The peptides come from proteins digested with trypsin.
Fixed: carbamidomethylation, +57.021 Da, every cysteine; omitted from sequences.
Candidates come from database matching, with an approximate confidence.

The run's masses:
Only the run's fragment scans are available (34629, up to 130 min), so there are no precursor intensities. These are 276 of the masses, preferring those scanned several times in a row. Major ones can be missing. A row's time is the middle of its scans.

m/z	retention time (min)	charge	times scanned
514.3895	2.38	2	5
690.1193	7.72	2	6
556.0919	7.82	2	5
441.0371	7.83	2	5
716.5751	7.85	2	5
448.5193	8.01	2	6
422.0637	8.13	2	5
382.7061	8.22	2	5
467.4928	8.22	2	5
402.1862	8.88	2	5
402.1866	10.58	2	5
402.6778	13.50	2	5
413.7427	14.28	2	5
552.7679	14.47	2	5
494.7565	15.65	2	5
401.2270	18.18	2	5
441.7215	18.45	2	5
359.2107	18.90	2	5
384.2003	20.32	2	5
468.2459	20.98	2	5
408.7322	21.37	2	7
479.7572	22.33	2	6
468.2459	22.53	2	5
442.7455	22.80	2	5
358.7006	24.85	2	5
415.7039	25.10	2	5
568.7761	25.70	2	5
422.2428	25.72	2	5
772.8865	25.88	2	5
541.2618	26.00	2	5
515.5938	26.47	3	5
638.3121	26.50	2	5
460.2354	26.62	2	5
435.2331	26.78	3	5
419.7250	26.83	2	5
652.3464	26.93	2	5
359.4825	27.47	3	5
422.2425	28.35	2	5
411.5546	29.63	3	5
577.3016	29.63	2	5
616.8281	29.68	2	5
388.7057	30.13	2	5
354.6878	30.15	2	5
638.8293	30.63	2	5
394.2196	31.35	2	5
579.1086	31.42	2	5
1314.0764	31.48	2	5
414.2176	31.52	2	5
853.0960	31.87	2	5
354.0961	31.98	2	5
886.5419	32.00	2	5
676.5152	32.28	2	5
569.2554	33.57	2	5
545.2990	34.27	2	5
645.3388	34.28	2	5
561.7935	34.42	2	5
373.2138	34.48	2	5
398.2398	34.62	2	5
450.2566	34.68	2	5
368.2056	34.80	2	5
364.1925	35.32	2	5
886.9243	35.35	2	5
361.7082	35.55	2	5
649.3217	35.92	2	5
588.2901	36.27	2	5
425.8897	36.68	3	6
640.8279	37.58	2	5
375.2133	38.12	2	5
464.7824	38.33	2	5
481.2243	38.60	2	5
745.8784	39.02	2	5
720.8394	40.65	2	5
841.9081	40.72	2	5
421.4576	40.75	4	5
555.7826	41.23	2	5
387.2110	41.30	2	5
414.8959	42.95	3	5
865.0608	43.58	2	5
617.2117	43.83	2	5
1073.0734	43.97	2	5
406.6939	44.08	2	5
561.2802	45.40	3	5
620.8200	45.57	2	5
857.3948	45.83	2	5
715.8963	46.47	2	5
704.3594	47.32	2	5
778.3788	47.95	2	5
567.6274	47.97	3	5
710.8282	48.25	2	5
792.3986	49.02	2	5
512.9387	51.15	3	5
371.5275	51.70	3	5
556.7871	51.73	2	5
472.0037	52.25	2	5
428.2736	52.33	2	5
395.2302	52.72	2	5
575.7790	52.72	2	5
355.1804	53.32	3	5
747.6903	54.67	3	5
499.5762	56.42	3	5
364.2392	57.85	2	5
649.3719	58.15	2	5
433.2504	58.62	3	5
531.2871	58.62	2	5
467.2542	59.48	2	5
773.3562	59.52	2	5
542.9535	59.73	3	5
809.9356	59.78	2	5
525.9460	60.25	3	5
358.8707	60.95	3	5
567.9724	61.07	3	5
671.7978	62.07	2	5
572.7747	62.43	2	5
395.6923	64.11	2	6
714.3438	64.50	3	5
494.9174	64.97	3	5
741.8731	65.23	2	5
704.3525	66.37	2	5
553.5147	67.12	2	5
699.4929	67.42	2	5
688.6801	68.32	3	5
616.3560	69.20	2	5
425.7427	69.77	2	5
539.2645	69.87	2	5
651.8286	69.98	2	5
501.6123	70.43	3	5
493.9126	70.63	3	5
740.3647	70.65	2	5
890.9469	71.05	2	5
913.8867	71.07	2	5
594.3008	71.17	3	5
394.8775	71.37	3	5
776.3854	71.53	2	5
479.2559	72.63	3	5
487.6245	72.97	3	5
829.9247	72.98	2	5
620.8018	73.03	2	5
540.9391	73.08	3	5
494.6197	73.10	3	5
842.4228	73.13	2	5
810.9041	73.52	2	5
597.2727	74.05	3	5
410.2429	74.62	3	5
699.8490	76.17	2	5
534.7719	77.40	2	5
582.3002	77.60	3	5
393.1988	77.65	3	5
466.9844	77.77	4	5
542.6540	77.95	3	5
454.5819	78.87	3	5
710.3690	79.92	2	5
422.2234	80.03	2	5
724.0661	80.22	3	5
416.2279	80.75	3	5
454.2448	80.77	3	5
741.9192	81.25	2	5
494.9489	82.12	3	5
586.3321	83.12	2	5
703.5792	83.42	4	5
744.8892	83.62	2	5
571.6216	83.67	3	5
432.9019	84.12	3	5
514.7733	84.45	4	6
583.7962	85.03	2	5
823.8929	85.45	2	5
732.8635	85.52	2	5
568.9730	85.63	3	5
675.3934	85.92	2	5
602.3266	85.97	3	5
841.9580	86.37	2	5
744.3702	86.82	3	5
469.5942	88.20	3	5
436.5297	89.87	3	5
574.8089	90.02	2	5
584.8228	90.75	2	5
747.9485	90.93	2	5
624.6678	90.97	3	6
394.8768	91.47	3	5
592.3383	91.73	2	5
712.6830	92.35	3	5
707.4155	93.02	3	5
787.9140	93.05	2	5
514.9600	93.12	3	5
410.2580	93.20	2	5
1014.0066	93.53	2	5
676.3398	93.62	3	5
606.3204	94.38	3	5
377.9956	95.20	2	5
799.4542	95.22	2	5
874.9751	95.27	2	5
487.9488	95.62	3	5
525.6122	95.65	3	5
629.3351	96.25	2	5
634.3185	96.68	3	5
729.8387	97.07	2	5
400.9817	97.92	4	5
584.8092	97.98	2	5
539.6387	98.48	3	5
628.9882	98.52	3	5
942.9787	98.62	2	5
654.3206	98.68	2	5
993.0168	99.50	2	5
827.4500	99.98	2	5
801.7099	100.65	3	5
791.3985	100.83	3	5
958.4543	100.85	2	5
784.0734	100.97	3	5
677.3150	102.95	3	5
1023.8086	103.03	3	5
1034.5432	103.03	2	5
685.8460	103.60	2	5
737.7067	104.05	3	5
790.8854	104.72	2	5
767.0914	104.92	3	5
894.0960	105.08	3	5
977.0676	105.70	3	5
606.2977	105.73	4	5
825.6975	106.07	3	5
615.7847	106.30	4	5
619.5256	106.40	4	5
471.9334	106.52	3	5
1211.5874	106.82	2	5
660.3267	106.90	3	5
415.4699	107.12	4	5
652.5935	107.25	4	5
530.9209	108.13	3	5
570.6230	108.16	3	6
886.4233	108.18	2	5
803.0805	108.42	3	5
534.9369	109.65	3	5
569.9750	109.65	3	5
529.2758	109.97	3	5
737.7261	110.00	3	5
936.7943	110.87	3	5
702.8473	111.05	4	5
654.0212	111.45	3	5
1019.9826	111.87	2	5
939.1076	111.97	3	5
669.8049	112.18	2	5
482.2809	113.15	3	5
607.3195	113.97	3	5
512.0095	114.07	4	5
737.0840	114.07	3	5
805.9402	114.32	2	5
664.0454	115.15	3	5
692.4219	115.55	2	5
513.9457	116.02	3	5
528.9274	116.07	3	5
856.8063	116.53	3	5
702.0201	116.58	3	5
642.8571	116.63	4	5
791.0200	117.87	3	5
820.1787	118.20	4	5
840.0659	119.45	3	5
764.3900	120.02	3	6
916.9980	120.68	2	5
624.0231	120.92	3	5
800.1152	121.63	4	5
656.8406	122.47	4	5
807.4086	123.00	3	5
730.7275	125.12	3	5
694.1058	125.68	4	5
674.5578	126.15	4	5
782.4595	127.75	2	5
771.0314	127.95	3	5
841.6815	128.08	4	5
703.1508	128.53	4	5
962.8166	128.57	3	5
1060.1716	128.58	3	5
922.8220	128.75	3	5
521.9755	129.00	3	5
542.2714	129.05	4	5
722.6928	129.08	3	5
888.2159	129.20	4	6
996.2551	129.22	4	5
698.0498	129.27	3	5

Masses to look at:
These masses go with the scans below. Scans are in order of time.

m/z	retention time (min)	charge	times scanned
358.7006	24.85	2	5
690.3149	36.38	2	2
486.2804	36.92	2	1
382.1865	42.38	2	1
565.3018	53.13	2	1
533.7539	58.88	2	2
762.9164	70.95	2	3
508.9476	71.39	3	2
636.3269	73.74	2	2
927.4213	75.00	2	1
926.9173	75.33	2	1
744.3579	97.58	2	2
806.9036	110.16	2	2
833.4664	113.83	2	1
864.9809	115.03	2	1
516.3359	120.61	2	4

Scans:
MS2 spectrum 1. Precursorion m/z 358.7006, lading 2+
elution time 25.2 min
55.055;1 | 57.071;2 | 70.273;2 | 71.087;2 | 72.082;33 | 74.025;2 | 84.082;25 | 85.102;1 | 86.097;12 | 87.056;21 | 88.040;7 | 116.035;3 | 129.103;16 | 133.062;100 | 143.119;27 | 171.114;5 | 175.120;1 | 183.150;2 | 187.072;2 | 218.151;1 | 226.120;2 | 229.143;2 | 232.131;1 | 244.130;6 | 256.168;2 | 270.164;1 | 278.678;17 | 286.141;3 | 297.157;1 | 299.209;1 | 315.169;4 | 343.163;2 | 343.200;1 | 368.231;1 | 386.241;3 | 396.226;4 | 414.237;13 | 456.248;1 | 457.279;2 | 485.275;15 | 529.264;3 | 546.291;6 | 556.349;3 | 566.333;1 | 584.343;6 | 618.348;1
Matched peaks: 133.062 [y1 +N] | 232.131 [y2 +V] | 546.291 [y5 +KDA] | 171.114 [b2 +GL] | 299.209 [b3 +K] | 414.237 [b4 +D] | 485.275 [b5 +A] | 584.343 [b6 +V] | 116.035 [y1-NH3] | 286.141 [y3-NH3] | 529.264 [y5-NH3] | 396.226 [b4-H2O] | 566.333 [b6-H2O] | 143.119 [a2] | 386.241 [a4] | 457.279 [a5] | 556.349 [a6] | 187.072 [internal DA] | 244.130 [internal KD] | 315.169 [internal KDA] | 72.082 [V immonium] | 84.082 [K-NH3 immonium] | 86.097 [L/I immonium] | 87.056 [N immonium] | 88.040 [D immonium]
Assignment: GLKDAVN
Match confidence: 99%

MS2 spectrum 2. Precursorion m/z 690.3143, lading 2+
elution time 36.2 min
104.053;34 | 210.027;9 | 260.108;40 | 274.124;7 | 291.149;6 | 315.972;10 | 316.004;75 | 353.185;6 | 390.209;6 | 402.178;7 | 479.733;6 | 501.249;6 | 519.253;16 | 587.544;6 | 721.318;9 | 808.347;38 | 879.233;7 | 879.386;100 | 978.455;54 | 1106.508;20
Matched peaks: 390.209 [y4] | 519.253 [y5 +E] | 721.318 [y7 +SD] | 808.347 [y8 +S] | 879.386 [y9 +A] | 978.455 [y10 +V] | 1106.508 [y11 +Q] | 274.124 [b3 +AAM] | 402.178 [b4 +Q] | 501.249 [b5 +V] | 260.108 [internal MQ] | 104.053 [M immonium]
Assignment: AAMQVASSDEGSAR
Match confidence: 99%

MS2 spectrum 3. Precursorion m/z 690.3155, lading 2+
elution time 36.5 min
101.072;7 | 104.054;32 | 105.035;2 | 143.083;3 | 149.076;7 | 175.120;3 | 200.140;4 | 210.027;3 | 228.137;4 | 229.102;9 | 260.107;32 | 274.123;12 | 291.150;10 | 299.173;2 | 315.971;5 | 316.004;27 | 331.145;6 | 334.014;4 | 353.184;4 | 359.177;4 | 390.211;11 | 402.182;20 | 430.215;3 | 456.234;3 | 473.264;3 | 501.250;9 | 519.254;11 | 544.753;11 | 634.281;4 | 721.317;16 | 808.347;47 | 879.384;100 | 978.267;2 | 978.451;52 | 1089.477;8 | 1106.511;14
The same precursor as scan 2 and at about the same time. The peaks in common include that scan's b5, y4, y5, y7, y8, y9, y10 and y11.
Matched peaks: 175.120 [y1 +R] | 390.211 [y4 +GSA] | 519.254 [y5 +E] | 634.281 [y6 +D] | 721.317 [y7 +S] | 808.347 [y8 +S] | 879.384 [y9 +A] | 978.451 [y10 +V] | 1106.511 [y11 +Q] | 143.083 [b2 +AA] | 274.123 [b3 +M] | 402.182 [b4 +Q] | 501.250 [b5 +V] | 1089.477 [y11-NH3] | 544.753 [y11-H2O^2] | 200.140 [internal QV-CO] | 228.137 [internal QV] | 260.107 [internal MQ] | 299.173 [internal QVA] | 331.145 [internal AMQ] | 359.177 [internal MQV] | 430.215 [internal AMQV] | 101.072 [Q immonium] | 104.054 [M immonium]
Assignment: AAMQVASSDEGSAR
Match confidence: 99%

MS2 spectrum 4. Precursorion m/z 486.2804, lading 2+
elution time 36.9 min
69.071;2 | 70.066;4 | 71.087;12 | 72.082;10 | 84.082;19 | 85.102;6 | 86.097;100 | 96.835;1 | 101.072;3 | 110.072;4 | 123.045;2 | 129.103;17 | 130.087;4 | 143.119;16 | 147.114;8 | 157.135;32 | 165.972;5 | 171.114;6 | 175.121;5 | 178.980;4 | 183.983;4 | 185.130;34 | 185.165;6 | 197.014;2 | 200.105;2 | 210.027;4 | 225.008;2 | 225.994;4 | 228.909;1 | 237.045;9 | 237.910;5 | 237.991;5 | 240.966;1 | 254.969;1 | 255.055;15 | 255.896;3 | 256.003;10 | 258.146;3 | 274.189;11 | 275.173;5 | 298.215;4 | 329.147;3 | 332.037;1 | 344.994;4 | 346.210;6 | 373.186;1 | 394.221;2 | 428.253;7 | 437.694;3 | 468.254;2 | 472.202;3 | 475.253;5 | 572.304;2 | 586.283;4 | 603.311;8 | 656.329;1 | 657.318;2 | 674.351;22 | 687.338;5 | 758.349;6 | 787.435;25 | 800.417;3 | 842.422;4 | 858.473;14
Matched peaks: 147.114 [y1 +K] | 275.173 [y2 +Q] | 346.210 [y3 +A] | 475.253 [y4 +E] | 603.311 [y5 +Q] | 674.351 [y6 +A] | 787.435 [y7 +L] | 394.221 [y7^2] | 858.473 [y8 +A] | 185.130 [b2 +IA] | 298.215 [b3 +L] | 129.103 [y1-H2O] | 130.087 [y1-NH3] | 258.146 [y2-NH3] | 586.283 [y5-NH3] | 657.318 [y6-NH3] | 157.135 [a2] | 200.105 [internal AQ] | 329.147 [internal AQE] | 84.082 [K-NH3 immonium] | 86.097 [L/I immonium] | 101.072 [Q immonium]
Assignment: IALAQEAQK
Match confidence: 99%

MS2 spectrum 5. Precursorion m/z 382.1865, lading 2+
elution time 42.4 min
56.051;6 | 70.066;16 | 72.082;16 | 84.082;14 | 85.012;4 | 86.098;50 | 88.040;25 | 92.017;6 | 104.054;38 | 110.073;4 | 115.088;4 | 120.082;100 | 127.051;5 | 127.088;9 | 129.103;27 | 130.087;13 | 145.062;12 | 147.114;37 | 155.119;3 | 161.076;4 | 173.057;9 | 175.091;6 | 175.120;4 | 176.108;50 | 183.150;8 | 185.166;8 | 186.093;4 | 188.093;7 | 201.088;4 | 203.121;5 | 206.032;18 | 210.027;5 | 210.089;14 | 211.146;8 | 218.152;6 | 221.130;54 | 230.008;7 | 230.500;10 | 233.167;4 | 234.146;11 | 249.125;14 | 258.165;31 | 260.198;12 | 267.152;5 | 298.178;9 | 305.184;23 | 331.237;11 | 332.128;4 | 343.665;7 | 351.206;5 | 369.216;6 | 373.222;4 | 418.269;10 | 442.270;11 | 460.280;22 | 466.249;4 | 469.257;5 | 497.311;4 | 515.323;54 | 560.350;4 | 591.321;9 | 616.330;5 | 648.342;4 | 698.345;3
Matched peaks: 147.114 [y1 +K] | 260.198 [y2 +L] | 331.237 [y3 +A] | 460.280 [y4 +E] | 591.321 [y5 +M] | 648.342 [y6 +G] | 173.057 [b2 +DG] | 129.103 [y1-H2O] | 130.087 [y1-NH3] | 442.270 [y4-H2O] | 88.040 [a1] | 145.062 [a2] | 332.128 [internal MEA] | 84.082 [K-NH3 immonium] | 86.098 [L/I immonium] | 104.054 [M immonium]
Assignment: DGMEALK
Match confidence: 99%

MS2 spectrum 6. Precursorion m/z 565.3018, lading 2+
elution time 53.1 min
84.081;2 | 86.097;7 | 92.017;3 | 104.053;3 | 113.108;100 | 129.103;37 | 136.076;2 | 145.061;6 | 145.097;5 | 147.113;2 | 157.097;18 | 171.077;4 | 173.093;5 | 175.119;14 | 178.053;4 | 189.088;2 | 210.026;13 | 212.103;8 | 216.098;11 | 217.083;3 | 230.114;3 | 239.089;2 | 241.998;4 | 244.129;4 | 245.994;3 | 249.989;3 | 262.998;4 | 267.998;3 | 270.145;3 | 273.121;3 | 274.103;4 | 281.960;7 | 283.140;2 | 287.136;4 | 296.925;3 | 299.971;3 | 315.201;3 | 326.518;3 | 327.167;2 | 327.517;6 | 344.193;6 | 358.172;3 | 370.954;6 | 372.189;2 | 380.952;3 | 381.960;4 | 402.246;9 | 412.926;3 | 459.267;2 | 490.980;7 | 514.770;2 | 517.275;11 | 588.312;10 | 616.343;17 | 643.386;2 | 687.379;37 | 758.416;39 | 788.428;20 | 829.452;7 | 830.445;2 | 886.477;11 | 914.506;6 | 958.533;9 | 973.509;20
Matched peaks: 175.119 [y1 +R] | 402.246 [y3 +NL] | 517.275 [y4 +D] | 616.343 [y5 +V] | 687.379 [y6 +A] | 344.193 [y6^2] | 758.416 [y7 +A] | 829.452 [y8 +A] | 886.477 [y9 +G] | 973.509 [y10 +S] | 157.097 [b2 +GV] | 244.129 [b3 +S] | 372.189 [b5 +GA] | 283.140 [b4-H2O] | 129.103 [a2] | 145.061 [internal SG] | 216.098 [internal SGA] | 287.136 [internal SGAA] | 86.097 [L/I immonium]
Assignment: GVSGAAAVDNLR
Match confidence: 99%

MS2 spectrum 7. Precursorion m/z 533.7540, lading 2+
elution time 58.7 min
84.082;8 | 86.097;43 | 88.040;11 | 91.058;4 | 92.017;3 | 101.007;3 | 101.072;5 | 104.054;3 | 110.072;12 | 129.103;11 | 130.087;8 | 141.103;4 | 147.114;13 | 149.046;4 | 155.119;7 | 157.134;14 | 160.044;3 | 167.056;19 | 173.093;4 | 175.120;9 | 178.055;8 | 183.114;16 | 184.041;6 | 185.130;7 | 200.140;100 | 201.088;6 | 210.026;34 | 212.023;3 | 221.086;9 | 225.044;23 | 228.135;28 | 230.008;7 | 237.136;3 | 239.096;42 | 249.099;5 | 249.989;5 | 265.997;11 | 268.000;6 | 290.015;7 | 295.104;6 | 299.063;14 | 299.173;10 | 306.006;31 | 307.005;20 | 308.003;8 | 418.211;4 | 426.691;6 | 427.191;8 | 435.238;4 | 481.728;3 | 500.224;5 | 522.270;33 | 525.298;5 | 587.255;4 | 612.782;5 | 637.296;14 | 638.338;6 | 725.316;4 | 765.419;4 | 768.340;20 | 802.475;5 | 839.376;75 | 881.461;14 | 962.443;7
Matched peaks: 175.120 [y1 +R] | 435.238 [y3 +PY] | 522.270 [y4 +S] | 637.296 [y5 +D] | 768.340 [y6 +M] | 839.376 [y7 +A] | 228.135 [b2 +NI] | 299.173 [b3 +A] | 418.211 [y3-NH3] | 200.140 [a2] | 157.134 [internal IA-CO] | 185.130 [internal IA] | 86.097 [L/I immonium] | 88.040 [D immonium] | 104.054 [M immonium]
Assignment: NIAMDSPYR
Match confidence: 99%

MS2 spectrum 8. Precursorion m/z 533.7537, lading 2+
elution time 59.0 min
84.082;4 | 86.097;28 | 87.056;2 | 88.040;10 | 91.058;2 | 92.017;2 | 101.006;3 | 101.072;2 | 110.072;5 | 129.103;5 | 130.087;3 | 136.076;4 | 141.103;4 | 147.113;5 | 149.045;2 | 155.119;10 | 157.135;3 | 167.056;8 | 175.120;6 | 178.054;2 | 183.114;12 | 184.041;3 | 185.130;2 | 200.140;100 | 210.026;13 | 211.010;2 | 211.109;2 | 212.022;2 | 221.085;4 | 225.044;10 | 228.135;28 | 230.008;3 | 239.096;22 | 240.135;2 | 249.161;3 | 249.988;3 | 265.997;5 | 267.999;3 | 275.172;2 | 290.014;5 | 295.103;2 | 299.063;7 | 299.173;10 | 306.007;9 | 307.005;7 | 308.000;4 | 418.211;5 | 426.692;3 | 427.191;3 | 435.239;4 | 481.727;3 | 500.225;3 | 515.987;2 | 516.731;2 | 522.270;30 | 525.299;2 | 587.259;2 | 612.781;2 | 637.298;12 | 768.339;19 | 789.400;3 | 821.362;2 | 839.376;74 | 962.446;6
The same precursor as scan 7 and at about the same time. Shared peaks include scan 7's b2, b3, y1, y3, y4, y5, y6 and y7.
Matched peaks: 175.120 [y1 +R] | 435.239 [y3 +PY] | 522.270 [y4 +S] | 637.298 [y5 +D] | 768.339 [y6 +M] | 839.376 [y7 +A] | 228.135 [b2 +NI] | 299.173 [b3 +A] | 418.211 [y3-NH3] | 821.362 [y7-H2O] | 211.109 [b2-NH3] | 87.056 [a1] | 200.140 [a2] | 157.135 [internal IA-CO] | 185.130 [internal IA] | 86.097 [L/I immonium] | 88.040 [D immonium] | 136.076 [Y immonium]
Assignment: NIAMDSPYR
Match confidence: 99%

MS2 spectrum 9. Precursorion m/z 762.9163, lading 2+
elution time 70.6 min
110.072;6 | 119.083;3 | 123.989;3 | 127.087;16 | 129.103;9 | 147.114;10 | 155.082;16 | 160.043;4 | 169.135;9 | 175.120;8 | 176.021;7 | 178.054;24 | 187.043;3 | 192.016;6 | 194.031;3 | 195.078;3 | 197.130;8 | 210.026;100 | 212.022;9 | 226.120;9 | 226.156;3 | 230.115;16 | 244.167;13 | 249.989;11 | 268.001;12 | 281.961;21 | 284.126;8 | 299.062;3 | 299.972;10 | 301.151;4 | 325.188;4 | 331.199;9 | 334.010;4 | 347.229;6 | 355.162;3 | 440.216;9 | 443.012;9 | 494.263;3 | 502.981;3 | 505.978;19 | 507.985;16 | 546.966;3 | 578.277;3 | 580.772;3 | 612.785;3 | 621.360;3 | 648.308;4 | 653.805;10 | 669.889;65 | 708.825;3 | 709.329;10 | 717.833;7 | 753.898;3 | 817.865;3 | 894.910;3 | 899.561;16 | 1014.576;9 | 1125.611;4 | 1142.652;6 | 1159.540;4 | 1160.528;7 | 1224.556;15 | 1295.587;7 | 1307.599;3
Matched peaks: 147.114 [y1 +K] | 347.229 [y3 +SL] | 899.561 [y8] | 1014.576 [y9 +D] | 1142.652 [y10 +Q] | 621.360 [y11^2 +V] | 669.889 [y12^2 +P] | 284.126 [b3 +GEP] | 129.103 [y1-H2O] | 1125.611 [y10-NH3] | 325.188 [internal PVQ] | 440.216 [internal PVQD]
Assignment: GEPVQDPDKIVSLK
Match confidence: 99%

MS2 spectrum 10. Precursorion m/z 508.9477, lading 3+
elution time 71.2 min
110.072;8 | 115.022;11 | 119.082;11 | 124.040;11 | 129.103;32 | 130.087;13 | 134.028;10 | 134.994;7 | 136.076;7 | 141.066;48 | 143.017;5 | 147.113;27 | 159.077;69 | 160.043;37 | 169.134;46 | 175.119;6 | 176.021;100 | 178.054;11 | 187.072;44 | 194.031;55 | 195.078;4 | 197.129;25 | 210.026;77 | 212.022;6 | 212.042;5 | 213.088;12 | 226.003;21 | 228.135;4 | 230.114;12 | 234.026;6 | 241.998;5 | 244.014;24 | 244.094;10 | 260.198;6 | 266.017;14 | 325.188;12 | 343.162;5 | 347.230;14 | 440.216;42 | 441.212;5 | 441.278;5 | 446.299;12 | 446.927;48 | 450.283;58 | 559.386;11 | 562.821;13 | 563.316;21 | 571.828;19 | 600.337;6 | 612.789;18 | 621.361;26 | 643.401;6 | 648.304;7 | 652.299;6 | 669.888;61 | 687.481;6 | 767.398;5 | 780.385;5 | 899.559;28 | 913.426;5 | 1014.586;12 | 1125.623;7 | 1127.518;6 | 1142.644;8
The same neutral mass as scan 9, in a different charge state. Recurring here: scan 9's y1, y3, y8, y9, y10, y11^2 and y12^2.
Matched peaks: 147.113 [y1 +K] | 260.198 [y2 +L] | 347.230 [y3 +S] | 446.299 [y4 +V] | 559.386 [y5 +I] | 687.481 [y6 +K] | 899.559 [y8 +PD] | 450.283 [y8^2] | 1014.586 [y9 +D] | 1142.644 [y10 +Q] | 571.828 [y10^2] | 621.361 [y11^2 +V] | 669.888 [y12^2 +P] | 446.927 [y12^3] | 187.072 [b2 +GE] | 129.103 [y1-H2O] | 130.087 [y1-NH3] | 441.278 [y8-H2O^2] | 1125.623 [y10-NH3] | 562.821 [y10-H2O^2] | 563.316 [y10-NH3^2] | 159.077 [a2] | 325.188 [internal PVQ] | 343.162 [internal VQD] | 440.216 [internal PVQD] | 652.299 [internal PVQDPD]
Assignment: GEPVQDPDKIVSLK
Match confidence: 99%

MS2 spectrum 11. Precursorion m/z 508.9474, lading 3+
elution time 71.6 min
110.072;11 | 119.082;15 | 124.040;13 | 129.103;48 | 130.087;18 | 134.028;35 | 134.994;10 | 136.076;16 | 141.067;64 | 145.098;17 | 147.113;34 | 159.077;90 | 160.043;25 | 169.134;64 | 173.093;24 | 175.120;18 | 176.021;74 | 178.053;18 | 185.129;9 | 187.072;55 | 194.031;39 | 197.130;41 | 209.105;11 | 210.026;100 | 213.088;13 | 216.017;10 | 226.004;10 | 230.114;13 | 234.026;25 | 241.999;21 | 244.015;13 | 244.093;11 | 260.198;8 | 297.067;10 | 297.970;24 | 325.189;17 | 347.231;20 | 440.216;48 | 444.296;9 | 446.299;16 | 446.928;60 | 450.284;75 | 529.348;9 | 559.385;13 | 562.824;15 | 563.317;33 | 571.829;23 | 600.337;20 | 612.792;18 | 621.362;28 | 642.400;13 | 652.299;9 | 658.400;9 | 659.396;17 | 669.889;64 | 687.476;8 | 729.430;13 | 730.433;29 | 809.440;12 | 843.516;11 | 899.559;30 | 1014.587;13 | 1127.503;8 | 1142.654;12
The same precursor as scan 10 and at about the same time. The peaks in common include scan 10's y8, y8^2, y9, y10, y10^2, y11^2, y12^2 and y12^3.
Matched peaks: 147.113 [y1 +K] | 260.198 [y2 +L] | 347.231 [y3 +S] | 446.299 [y4 +V] | 559.385 [y5 +I] | 687.476 [y6 +K] | 899.559 [y8 +PD] | 450.284 [y8^2] | 1014.587 [y9 +D] | 1142.654 [y10 +Q] | 571.829 [y10^2] | 621.362 [y11^2 +V] | 669.889 [y12^2 +P] | 446.928 [y12^3] | 187.072 [b2 +GE] | 129.103 [y1-H2O] | 130.087 [y1-NH3] | 562.824 [y10-H2O^2] | 563.317 [y10-NH3^2] | 159.077 [a2] | 325.189 [internal PVQ] | 440.216 [internal PVQD] | 652.299 [internal PVQDPD]
Assignment: GEPVQDPDKIVSLK
Match confidence: 99%

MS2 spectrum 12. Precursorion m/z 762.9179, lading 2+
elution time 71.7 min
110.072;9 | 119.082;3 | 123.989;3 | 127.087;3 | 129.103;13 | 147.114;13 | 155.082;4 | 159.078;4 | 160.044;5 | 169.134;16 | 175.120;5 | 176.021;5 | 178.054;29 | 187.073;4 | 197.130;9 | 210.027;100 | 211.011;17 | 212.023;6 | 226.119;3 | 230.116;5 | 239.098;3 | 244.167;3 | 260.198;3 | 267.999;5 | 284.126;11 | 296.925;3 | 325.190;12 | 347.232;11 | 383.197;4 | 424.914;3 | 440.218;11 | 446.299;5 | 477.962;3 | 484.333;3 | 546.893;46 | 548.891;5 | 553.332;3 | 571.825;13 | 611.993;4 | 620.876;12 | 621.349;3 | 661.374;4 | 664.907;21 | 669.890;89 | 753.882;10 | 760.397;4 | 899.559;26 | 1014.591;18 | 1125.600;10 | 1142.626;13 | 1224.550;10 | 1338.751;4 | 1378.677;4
The same neutral mass as scan 10, at another charge and at about the same time. The peaks in common include that scan's y1, y2, y3, y4, y8, y9, y10^2 and y12^2.
Matched peaks: 147.114 [y1 +K] | 260.198 [y2 +L] | 347.232 [y3 +S] | 446.299 [y4 +V] | 899.559 [y8] | 1014.591 [y9 +D] | 571.825 [y10^2 +Q] | 1338.751 [y12 +PV] | 669.890 [y12^2] | 187.073 [b2 +GE] | 284.126 [b3 +P] | 383.197 [b4 +V] | 129.103 [y1-H2O] | 661.374 [y12-NH3^2] | 159.078 [a2] | 325.190 [internal PVQ] | 440.218 [internal PVQD]
Assignment: GEPVQDPDKIVSLK
Match confidence: 99%

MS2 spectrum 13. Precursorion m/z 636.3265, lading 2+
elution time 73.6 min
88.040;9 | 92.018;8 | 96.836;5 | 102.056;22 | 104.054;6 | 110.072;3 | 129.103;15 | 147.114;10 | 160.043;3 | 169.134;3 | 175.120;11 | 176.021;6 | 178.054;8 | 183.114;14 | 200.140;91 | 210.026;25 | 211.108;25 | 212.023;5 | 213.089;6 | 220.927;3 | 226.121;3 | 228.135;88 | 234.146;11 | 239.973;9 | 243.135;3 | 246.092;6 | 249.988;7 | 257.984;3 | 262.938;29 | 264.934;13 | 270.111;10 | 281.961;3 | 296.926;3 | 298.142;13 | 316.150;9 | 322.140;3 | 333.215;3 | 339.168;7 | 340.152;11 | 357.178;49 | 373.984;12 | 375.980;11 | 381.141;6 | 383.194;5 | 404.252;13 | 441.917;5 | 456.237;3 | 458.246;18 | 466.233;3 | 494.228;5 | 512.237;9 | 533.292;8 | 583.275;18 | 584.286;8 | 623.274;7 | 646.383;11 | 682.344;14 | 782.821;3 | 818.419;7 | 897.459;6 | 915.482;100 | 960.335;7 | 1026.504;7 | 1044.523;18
Matched peaks: 147.114 [y1 +K] | 234.146 [y2 +S] | 333.215 [y3 +V] | 404.252 [y4 +A] | 533.292 [y5 +E] | 646.383 [y6 +L] | 915.482 [y9 +PGD] | 458.246 [y9^2] | 1044.523 [y10 +E] | 228.135 [b2 +NL] | 357.178 [b3 +E] | 129.103 [y1-H2O] | 211.108 [b2-NH3] | 339.168 [b3-H2O] | 340.152 [b3-NH3] | 494.228 [b5-NH3] | 200.140 [a2] | 243.135 [internal LE] | 270.111 [internal PGD] | 383.194 [internal PGDL] | 512.237 [internal PGDLE] | 583.275 [internal PGDLEA] | 88.040 [D immonium] | 102.056 [E immonium]
Assignment: NLEPGDLEAVSK
Match confidence: 99%

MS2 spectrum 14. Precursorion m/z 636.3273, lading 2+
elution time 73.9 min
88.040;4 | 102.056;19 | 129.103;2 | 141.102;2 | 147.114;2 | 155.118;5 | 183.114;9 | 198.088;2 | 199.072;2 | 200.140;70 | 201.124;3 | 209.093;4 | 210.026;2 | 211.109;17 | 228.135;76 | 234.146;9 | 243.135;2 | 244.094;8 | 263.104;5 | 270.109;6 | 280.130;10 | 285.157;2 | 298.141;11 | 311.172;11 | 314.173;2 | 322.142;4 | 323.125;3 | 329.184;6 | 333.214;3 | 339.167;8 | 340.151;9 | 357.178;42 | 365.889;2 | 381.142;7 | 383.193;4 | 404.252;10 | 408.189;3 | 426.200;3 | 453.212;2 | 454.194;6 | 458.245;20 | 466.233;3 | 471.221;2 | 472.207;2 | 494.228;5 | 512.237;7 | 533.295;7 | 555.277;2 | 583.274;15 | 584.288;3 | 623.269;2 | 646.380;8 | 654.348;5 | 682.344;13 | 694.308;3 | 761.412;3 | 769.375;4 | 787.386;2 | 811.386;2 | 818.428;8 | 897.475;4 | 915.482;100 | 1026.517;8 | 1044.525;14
Same precursor as scan 13 and at about the same time. Shared peaks include that scan's y2, y3, y4, y5, y6, y9, y9^2 and y10.
Matched peaks: 147.114 [y1 +K] | 234.146 [y2 +S] | 333.214 [y3 +V] | 404.252 [y4 +A] | 533.295 [y5 +E] | 646.380 [y6 +L] | 761.412 [y7 +D] | 818.428 [y8 +G] | 915.482 [y9 +P] | 458.245 [y9^2] | 1044.525 [y10 +E] | 228.135 [b2 +NL] | 357.178 [b3 +E] | 129.103 [y1-H2O] | 897.475 [y9-H2O] | 1026.517 [y10-H2O] | 211.109 [b2-NH3] | 339.167 [b3-H2O] | 340.151 [b3-NH3] | 494.228 [b5-NH3] | 200.140 [a2] | 329.184 [a3] | 243.135 [internal LE] | 270.109 [internal PGD] | 314.173 [internal LEA] | 383.193 [internal PGDL] | 512.237 [internal PGDLE] | 583.274 [internal PGDLEA] | 88.040 [D immonium] | 102.056 [E immonium]
Assignment: NLEPGDLEAVSK
Match confidence: 99%

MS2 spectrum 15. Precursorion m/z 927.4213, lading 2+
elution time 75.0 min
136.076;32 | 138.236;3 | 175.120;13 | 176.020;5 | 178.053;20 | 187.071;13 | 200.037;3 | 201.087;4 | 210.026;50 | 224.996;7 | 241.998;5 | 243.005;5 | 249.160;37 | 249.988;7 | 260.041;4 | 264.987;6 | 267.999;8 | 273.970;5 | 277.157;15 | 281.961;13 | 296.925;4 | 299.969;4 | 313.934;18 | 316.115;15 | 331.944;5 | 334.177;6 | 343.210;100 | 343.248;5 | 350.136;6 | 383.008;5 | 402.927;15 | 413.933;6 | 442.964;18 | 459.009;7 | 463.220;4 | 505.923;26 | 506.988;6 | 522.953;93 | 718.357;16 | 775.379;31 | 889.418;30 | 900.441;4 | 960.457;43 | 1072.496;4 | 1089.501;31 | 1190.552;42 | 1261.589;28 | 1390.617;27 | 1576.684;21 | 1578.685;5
Matched peaks: 175.120 [y1 +R] | 343.210 [y3 +PA] | 718.357 [y6 +PYD] | 775.379 [y7 +G] | 889.418 [y8 +N] | 960.457 [y9 +A] | 1089.501 [y10 +E] | 1190.552 [y11 +T] | 1261.589 [y12 +A] | 1390.617 [y13 +E] | 1576.684 [y15 +GE] | 277.157 [b2 +LY] | 334.177 [b3 +G] | 463.220 [b4 +E] | 249.160 [a2] | 187.071 [internal GE] | 201.087 [internal EA] | 316.115 [internal GEE] | 350.136 [internal YGE] | 136.076 [Y immonium]
Assignment: LYGEEATEANGPYDPAR as its M+1 isotope
Match confidence: 99%

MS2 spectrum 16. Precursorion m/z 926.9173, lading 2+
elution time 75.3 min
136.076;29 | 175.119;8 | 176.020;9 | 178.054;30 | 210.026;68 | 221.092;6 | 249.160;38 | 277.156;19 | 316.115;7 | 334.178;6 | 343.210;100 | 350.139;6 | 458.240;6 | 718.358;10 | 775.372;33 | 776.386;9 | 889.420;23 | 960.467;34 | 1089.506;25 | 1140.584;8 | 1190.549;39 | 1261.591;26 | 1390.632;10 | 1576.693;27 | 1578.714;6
Matched peaks: 175.119 [y1 +R] | 343.210 [y3 +PA] | 458.240 [y4 +D] | 718.358 [y6 +PY] | 775.372 [y7 +G] | 889.420 [y8 +N] | 960.467 [y9 +A] | 1089.506 [y10 +E] | 1190.549 [y11 +T] | 1261.591 [y12 +A] | 1390.632 [y13 +E] | 1576.693 [y15 +GE] | 277.156 [b2 +LY] | 334.178 [b3 +G] | 249.160 [a2] | 221.092 [internal YG] | 316.115 [internal GEE] | 350.139 [internal YGE] | 136.076 [Y immonium]
Assignment: LYGEEATEANGPYDPAR
Match confidence: 99%

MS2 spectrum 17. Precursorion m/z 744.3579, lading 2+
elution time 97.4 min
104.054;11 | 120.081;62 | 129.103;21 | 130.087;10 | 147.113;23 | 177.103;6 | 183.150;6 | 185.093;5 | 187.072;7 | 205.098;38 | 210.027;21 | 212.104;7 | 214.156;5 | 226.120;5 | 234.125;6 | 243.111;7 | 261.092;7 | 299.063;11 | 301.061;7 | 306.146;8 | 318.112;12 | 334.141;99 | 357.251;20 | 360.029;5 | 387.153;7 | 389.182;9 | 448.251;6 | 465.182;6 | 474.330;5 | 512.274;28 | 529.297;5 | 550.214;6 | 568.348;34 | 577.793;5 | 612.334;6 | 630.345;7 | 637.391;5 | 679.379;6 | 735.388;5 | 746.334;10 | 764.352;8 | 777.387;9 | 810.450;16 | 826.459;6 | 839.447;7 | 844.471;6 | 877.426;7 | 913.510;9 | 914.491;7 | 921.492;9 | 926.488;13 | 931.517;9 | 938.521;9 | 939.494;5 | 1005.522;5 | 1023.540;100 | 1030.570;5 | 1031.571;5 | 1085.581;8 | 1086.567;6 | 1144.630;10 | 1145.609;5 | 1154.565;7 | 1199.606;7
Matched peaks: 147.113 [y1 +K] | 474.330 [y4 +TLI] | 637.391 [y5 +Y] | 839.447 [y7 +SD] | 926.488 [y8 +S] | 1023.540 [y9 +P] | 512.274 [y9^2] | 577.793 [y10^2 +M] | 205.098 [b2 +FG] | 334.141 [b3 +E] | 465.182 [b4 +M] | 129.103 [y1-H2O] | 130.087 [y1-NH3] | 735.388 [y6-NH3] | 1005.522 [y9-H2O] | 177.103 [a2] | 306.146 [a3] | 185.093 [internal PS] | 187.072 [internal GE] | 261.092 [internal EM] | 318.112 [internal GEM] | 387.153 [internal PSSD] | 550.214 [internal PSSDY] | 104.054 [M immonium] | 120.081 [F immonium]
Assignment: FGEMPSSDYTLIK
Match confidence: 50%
Competing matches: FGEMPSSDYTLLK (prob. 50%)
The sequence fits with Ile and with Leu.
Another precursor seems to contribute: KGTELTLTSVNFQNQPNPIK (3+), giving 357.251 [y3] | 529.297 [b5] | 568.348 [y5] | 630.345 [b6] | 810.450 [y7] | 931.517 [b9] | 1085.581 [y9] | 1144.630 [b11]

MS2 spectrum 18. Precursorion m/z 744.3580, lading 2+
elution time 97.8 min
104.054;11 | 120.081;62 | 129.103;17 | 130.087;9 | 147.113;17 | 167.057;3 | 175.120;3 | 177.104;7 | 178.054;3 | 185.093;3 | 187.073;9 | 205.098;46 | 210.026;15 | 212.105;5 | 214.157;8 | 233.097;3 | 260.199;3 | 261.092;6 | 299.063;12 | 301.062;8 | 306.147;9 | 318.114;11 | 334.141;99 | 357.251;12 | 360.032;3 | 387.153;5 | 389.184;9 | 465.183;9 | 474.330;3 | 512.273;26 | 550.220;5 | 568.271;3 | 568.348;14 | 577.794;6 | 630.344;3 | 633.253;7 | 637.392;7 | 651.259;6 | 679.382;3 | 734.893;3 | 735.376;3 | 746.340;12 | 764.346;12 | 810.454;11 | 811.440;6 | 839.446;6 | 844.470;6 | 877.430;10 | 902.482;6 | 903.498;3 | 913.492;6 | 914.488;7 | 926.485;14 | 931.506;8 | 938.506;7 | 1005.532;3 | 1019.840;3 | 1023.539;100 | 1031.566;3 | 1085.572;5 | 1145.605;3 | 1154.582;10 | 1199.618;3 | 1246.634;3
Matched peaks: 147.113 [y1 +K] | 260.199 [y2 +I] | 474.330 [y4 +TL] | 637.392 [y5 +Y] | 839.446 [y7 +SD] | 926.485 [y8 +S] | 1023.539 [y9 +P] | 512.273 [y9^2] | 1154.582 [y10 +M] | 577.794 [y10^2] | 205.098 [b2 +FG] | 334.141 [b3 +E] | 465.183 [b4 +M] | 129.103 [y1-H2O] | 130.087 [y1-NH3] | 1005.532 [y9-H2O] | 177.104 [a2] | 306.147 [a3] | 185.093 [internal PS] | 187.073 [internal GE] | 233.097 [internal EM-CO] | 261.092 [internal EM] | 318.114 [internal GEM] | 387.153 [internal PSSD] | 550.220 [internal PSSDY] | 104.054 [M immonium] | 120.081 [F immonium]
Assignment: FGEMPSSDYTLIK
Match confidence: 50%
Competing matches: FGEMPSSDYTLLK (prob. 50%)
The sequence fits with Ile and with Leu.
Another precursor seems to contribute: KGTELTLTSVNFQNQPNPIK (3+), giving 357.251 [y3] | 568.348 [y5] | 630.344 [b6] | 810.454 [y7] | 931.506 [b9] | 938.506 [y8] | 1085.572 [y9] | 1199.618 [y10]

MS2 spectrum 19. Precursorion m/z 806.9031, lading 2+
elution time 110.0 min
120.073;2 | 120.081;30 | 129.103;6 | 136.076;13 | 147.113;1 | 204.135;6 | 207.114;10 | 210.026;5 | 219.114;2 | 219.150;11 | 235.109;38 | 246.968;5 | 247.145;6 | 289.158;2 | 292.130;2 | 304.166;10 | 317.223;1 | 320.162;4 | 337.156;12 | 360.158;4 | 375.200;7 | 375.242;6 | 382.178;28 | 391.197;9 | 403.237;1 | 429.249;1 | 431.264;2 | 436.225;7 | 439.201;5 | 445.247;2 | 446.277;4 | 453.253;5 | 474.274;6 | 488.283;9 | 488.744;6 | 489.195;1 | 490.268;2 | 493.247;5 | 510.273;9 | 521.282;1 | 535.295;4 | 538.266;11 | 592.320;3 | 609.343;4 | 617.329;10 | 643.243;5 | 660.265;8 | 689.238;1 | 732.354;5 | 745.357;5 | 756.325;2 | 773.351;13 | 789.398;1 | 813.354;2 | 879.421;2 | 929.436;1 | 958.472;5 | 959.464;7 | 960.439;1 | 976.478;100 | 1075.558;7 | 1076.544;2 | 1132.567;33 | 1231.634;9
Matched peaks: 147.113 [y1 +K] | 204.135 [y2 +G] | 317.223 [y3 +I] | 431.264 [y4 +N] | 488.283 [y5 +G] | 617.329 [y6 +E] | 732.354 [y7 +D] | 879.421 [y8 +F] | 976.478 [y9 +P] | 488.744 [y9^2] | 1075.558 [y10 +V] | 1132.567 [y11 +G] | 1231.634 [y12 +V] | 235.109 [b2 +YA] | 382.178 [b3 +F] | 538.266 [b5 +VG] | 129.103 [y1-H2O] | 958.472 [y9-H2O] | 207.114 [a2] | 510.273 [a5] | 219.114 [internal AF] | 219.150 [internal FV-CO] | 247.145 [internal FV] | 304.166 [internal FVG] | 360.158 [internal PFD] | 403.237 [internal FVGV] | 660.265 [internal PFDEGN] | 120.081 [F immonium] | 136.076 [Y immonium]
Assignment: YAFVGVPFDEGNIGK
Match confidence: 99%

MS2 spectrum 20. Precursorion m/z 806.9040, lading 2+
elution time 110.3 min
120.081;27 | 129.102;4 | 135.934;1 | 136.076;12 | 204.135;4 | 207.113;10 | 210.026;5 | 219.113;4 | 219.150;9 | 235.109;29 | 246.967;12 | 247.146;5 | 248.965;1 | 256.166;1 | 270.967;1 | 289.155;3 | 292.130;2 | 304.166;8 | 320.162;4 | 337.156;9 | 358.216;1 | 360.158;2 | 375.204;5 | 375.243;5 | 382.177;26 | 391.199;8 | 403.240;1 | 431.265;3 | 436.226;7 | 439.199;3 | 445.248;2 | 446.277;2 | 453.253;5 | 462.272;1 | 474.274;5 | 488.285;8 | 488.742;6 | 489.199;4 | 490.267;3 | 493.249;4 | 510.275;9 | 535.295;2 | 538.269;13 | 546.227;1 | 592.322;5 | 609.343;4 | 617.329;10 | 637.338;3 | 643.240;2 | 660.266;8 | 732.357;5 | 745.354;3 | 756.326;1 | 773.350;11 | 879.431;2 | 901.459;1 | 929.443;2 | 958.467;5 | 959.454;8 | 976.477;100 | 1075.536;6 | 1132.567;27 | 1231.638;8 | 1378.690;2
Same precursor as scan 19 and at about the same time. The peaks in common include scan 19's y6, y7, y8, y9, y9^2, y10, y11 and y12.
Matched peaks: 204.135 [y2 +GK] | 431.265 [y4 +NI] | 488.285 [y5 +G] | 617.329 [y6 +E] | 732.357 [y7 +D] | 879.431 [y8 +F] | 976.477 [y9 +P] | 488.742 [y9^2] | 1075.536 [y10 +V] | 1132.567 [y11 +G] | 1231.638 [y12 +V] | 235.109 [b2 +YA] | 382.177 [b3 +F] | 538.269 [b5 +VG] | 637.338 [b6 +V] | 129.102 [y1-H2O] | 958.467 [y9-H2O] | 959.454 [y9-NH3] | 207.113 [a2] | 510.275 [a5] | 609.343 [a6] | 219.113 [internal AF] | 219.150 [internal FV-CO] | 247.146 [internal FV] | 256.166 [internal VGV] | 304.166 [internal FVG] | 360.158 [internal PFD] | 375.204 [internal AFVG] | 489.199 [internal PFDE] | 660.266 [internal PFDEGN] | 120.081 [F immonium] | 136.076 [Y immonium]
Assignment: YAFVGVPFDEGNIGK
Match confidence: 99%

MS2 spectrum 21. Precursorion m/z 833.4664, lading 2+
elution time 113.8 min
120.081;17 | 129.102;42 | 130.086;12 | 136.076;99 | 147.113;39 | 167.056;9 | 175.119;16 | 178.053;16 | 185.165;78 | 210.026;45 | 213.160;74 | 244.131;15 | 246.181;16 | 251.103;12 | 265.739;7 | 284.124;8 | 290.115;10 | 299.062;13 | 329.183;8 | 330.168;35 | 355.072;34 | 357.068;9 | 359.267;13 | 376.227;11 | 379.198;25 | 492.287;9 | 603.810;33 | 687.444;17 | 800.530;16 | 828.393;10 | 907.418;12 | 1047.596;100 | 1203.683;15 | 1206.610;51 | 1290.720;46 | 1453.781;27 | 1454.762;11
Matched peaks: 147.113 [y1 +K] | 246.181 [y2 +V] | 359.267 [y3 +I] | 687.444 [y6 +TNL] | 800.530 [y7 +I] | 1047.596 [y9 +SC] | 1203.683 [y11 +GV] | 1290.720 [y12 +S] | 1453.781 [y13 +Y] | 213.160 [b2 +VL] | 376.227 [b3 +Y] | 129.102 [y1-H2O] | 130.086 [y1-NH3] | 185.165 [a2] | 244.131 [internal SGV] | 251.103 [internal YS] | 329.183 [internal ITN] | 136.076 [Y immonium]
Assignment: VLYSGVSCITNLIVK
Match confidence: 99%

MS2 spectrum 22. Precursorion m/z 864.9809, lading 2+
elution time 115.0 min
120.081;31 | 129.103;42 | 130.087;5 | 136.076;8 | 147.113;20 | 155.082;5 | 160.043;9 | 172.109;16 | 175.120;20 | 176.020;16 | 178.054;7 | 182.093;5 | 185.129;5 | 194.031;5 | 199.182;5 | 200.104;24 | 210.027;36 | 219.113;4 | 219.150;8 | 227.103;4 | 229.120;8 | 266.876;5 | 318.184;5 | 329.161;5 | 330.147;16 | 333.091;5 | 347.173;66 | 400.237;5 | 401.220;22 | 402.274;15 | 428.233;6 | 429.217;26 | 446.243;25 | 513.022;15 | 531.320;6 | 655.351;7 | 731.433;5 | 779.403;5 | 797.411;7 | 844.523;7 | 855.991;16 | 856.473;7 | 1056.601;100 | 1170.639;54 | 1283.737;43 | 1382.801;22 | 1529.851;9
Matched peaks: 147.113 [y1 +K] | 402.274 [y4 +AAL] | 531.320 [y5 +E] | 731.433 [y7 +TV] | 844.523 [y8 +L] | 1056.601 [y10 +PD] | 1170.639 [y11 +N] | 1283.737 [y12 +L] | 1382.801 [y13 +V] | 1529.851 [y14 +F] | 200.104 [b2 +QA] | 347.173 [b3 +F] | 446.243 [b4 +V] | 129.103 [y1-H2O] | 130.087 [y1-NH3] | 182.093 [b2-H2O] | 329.161 [b3-H2O] | 330.147 [b3-NH3] | 428.233 [b4-H2O] | 429.217 [b4-NH3] | 655.351 [b6-H2O] | 172.109 [a2] | 855.991 [precursor-H2O^2] | 856.473 [precursor-NH3^2] | 185.129 [internal AL] | 219.113 [internal AF] | 229.120 [internal DL] | 318.184 [internal AFV] | 120.081 [F immonium]
Assignment: QAFVLNPDLTVEAALK
Match confidence: 95%

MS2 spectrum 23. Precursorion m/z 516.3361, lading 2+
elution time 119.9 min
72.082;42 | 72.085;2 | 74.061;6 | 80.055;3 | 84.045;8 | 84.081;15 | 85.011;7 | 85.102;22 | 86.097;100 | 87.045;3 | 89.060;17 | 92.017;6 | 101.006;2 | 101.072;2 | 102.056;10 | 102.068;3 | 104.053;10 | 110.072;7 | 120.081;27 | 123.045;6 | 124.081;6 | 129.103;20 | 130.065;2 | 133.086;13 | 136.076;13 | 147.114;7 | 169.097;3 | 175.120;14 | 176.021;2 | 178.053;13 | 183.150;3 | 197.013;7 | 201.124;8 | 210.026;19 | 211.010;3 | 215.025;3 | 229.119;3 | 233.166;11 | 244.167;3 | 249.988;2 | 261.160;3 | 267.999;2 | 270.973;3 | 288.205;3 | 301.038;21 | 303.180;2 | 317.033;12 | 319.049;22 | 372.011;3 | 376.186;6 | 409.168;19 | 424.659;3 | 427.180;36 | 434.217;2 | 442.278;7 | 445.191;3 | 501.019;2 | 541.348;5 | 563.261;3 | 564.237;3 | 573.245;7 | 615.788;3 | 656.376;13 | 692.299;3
Matched peaks: none
Assignment: unidentified

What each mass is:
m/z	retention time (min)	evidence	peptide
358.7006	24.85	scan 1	GLKDAVN
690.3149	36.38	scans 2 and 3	AAMQVASSDEGSAR
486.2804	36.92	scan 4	IALAQEAQK
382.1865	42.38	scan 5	DGMEALK
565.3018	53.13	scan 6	GVSGAAAVDNLR
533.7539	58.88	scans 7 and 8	NIAMDSPYR
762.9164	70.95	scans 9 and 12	GEPVQDPDKIVSLK
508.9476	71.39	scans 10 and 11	GEPVQDPDKIVSLK
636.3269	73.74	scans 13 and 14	NLEPGDLEAVSK
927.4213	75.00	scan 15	LYGEEATEANGPYDPAR as its M+1 isotope
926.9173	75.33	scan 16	LYGEEATEANGPYDPAR
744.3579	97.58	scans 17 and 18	FGEMPSSDYTLIK (I or L uncertain)
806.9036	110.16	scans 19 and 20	YAFVGVPFDEGNIGK
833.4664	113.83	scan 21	VLYSGVSCITNLIVK
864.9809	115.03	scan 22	QAFVLNPDLTVEAALK
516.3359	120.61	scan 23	unlabelled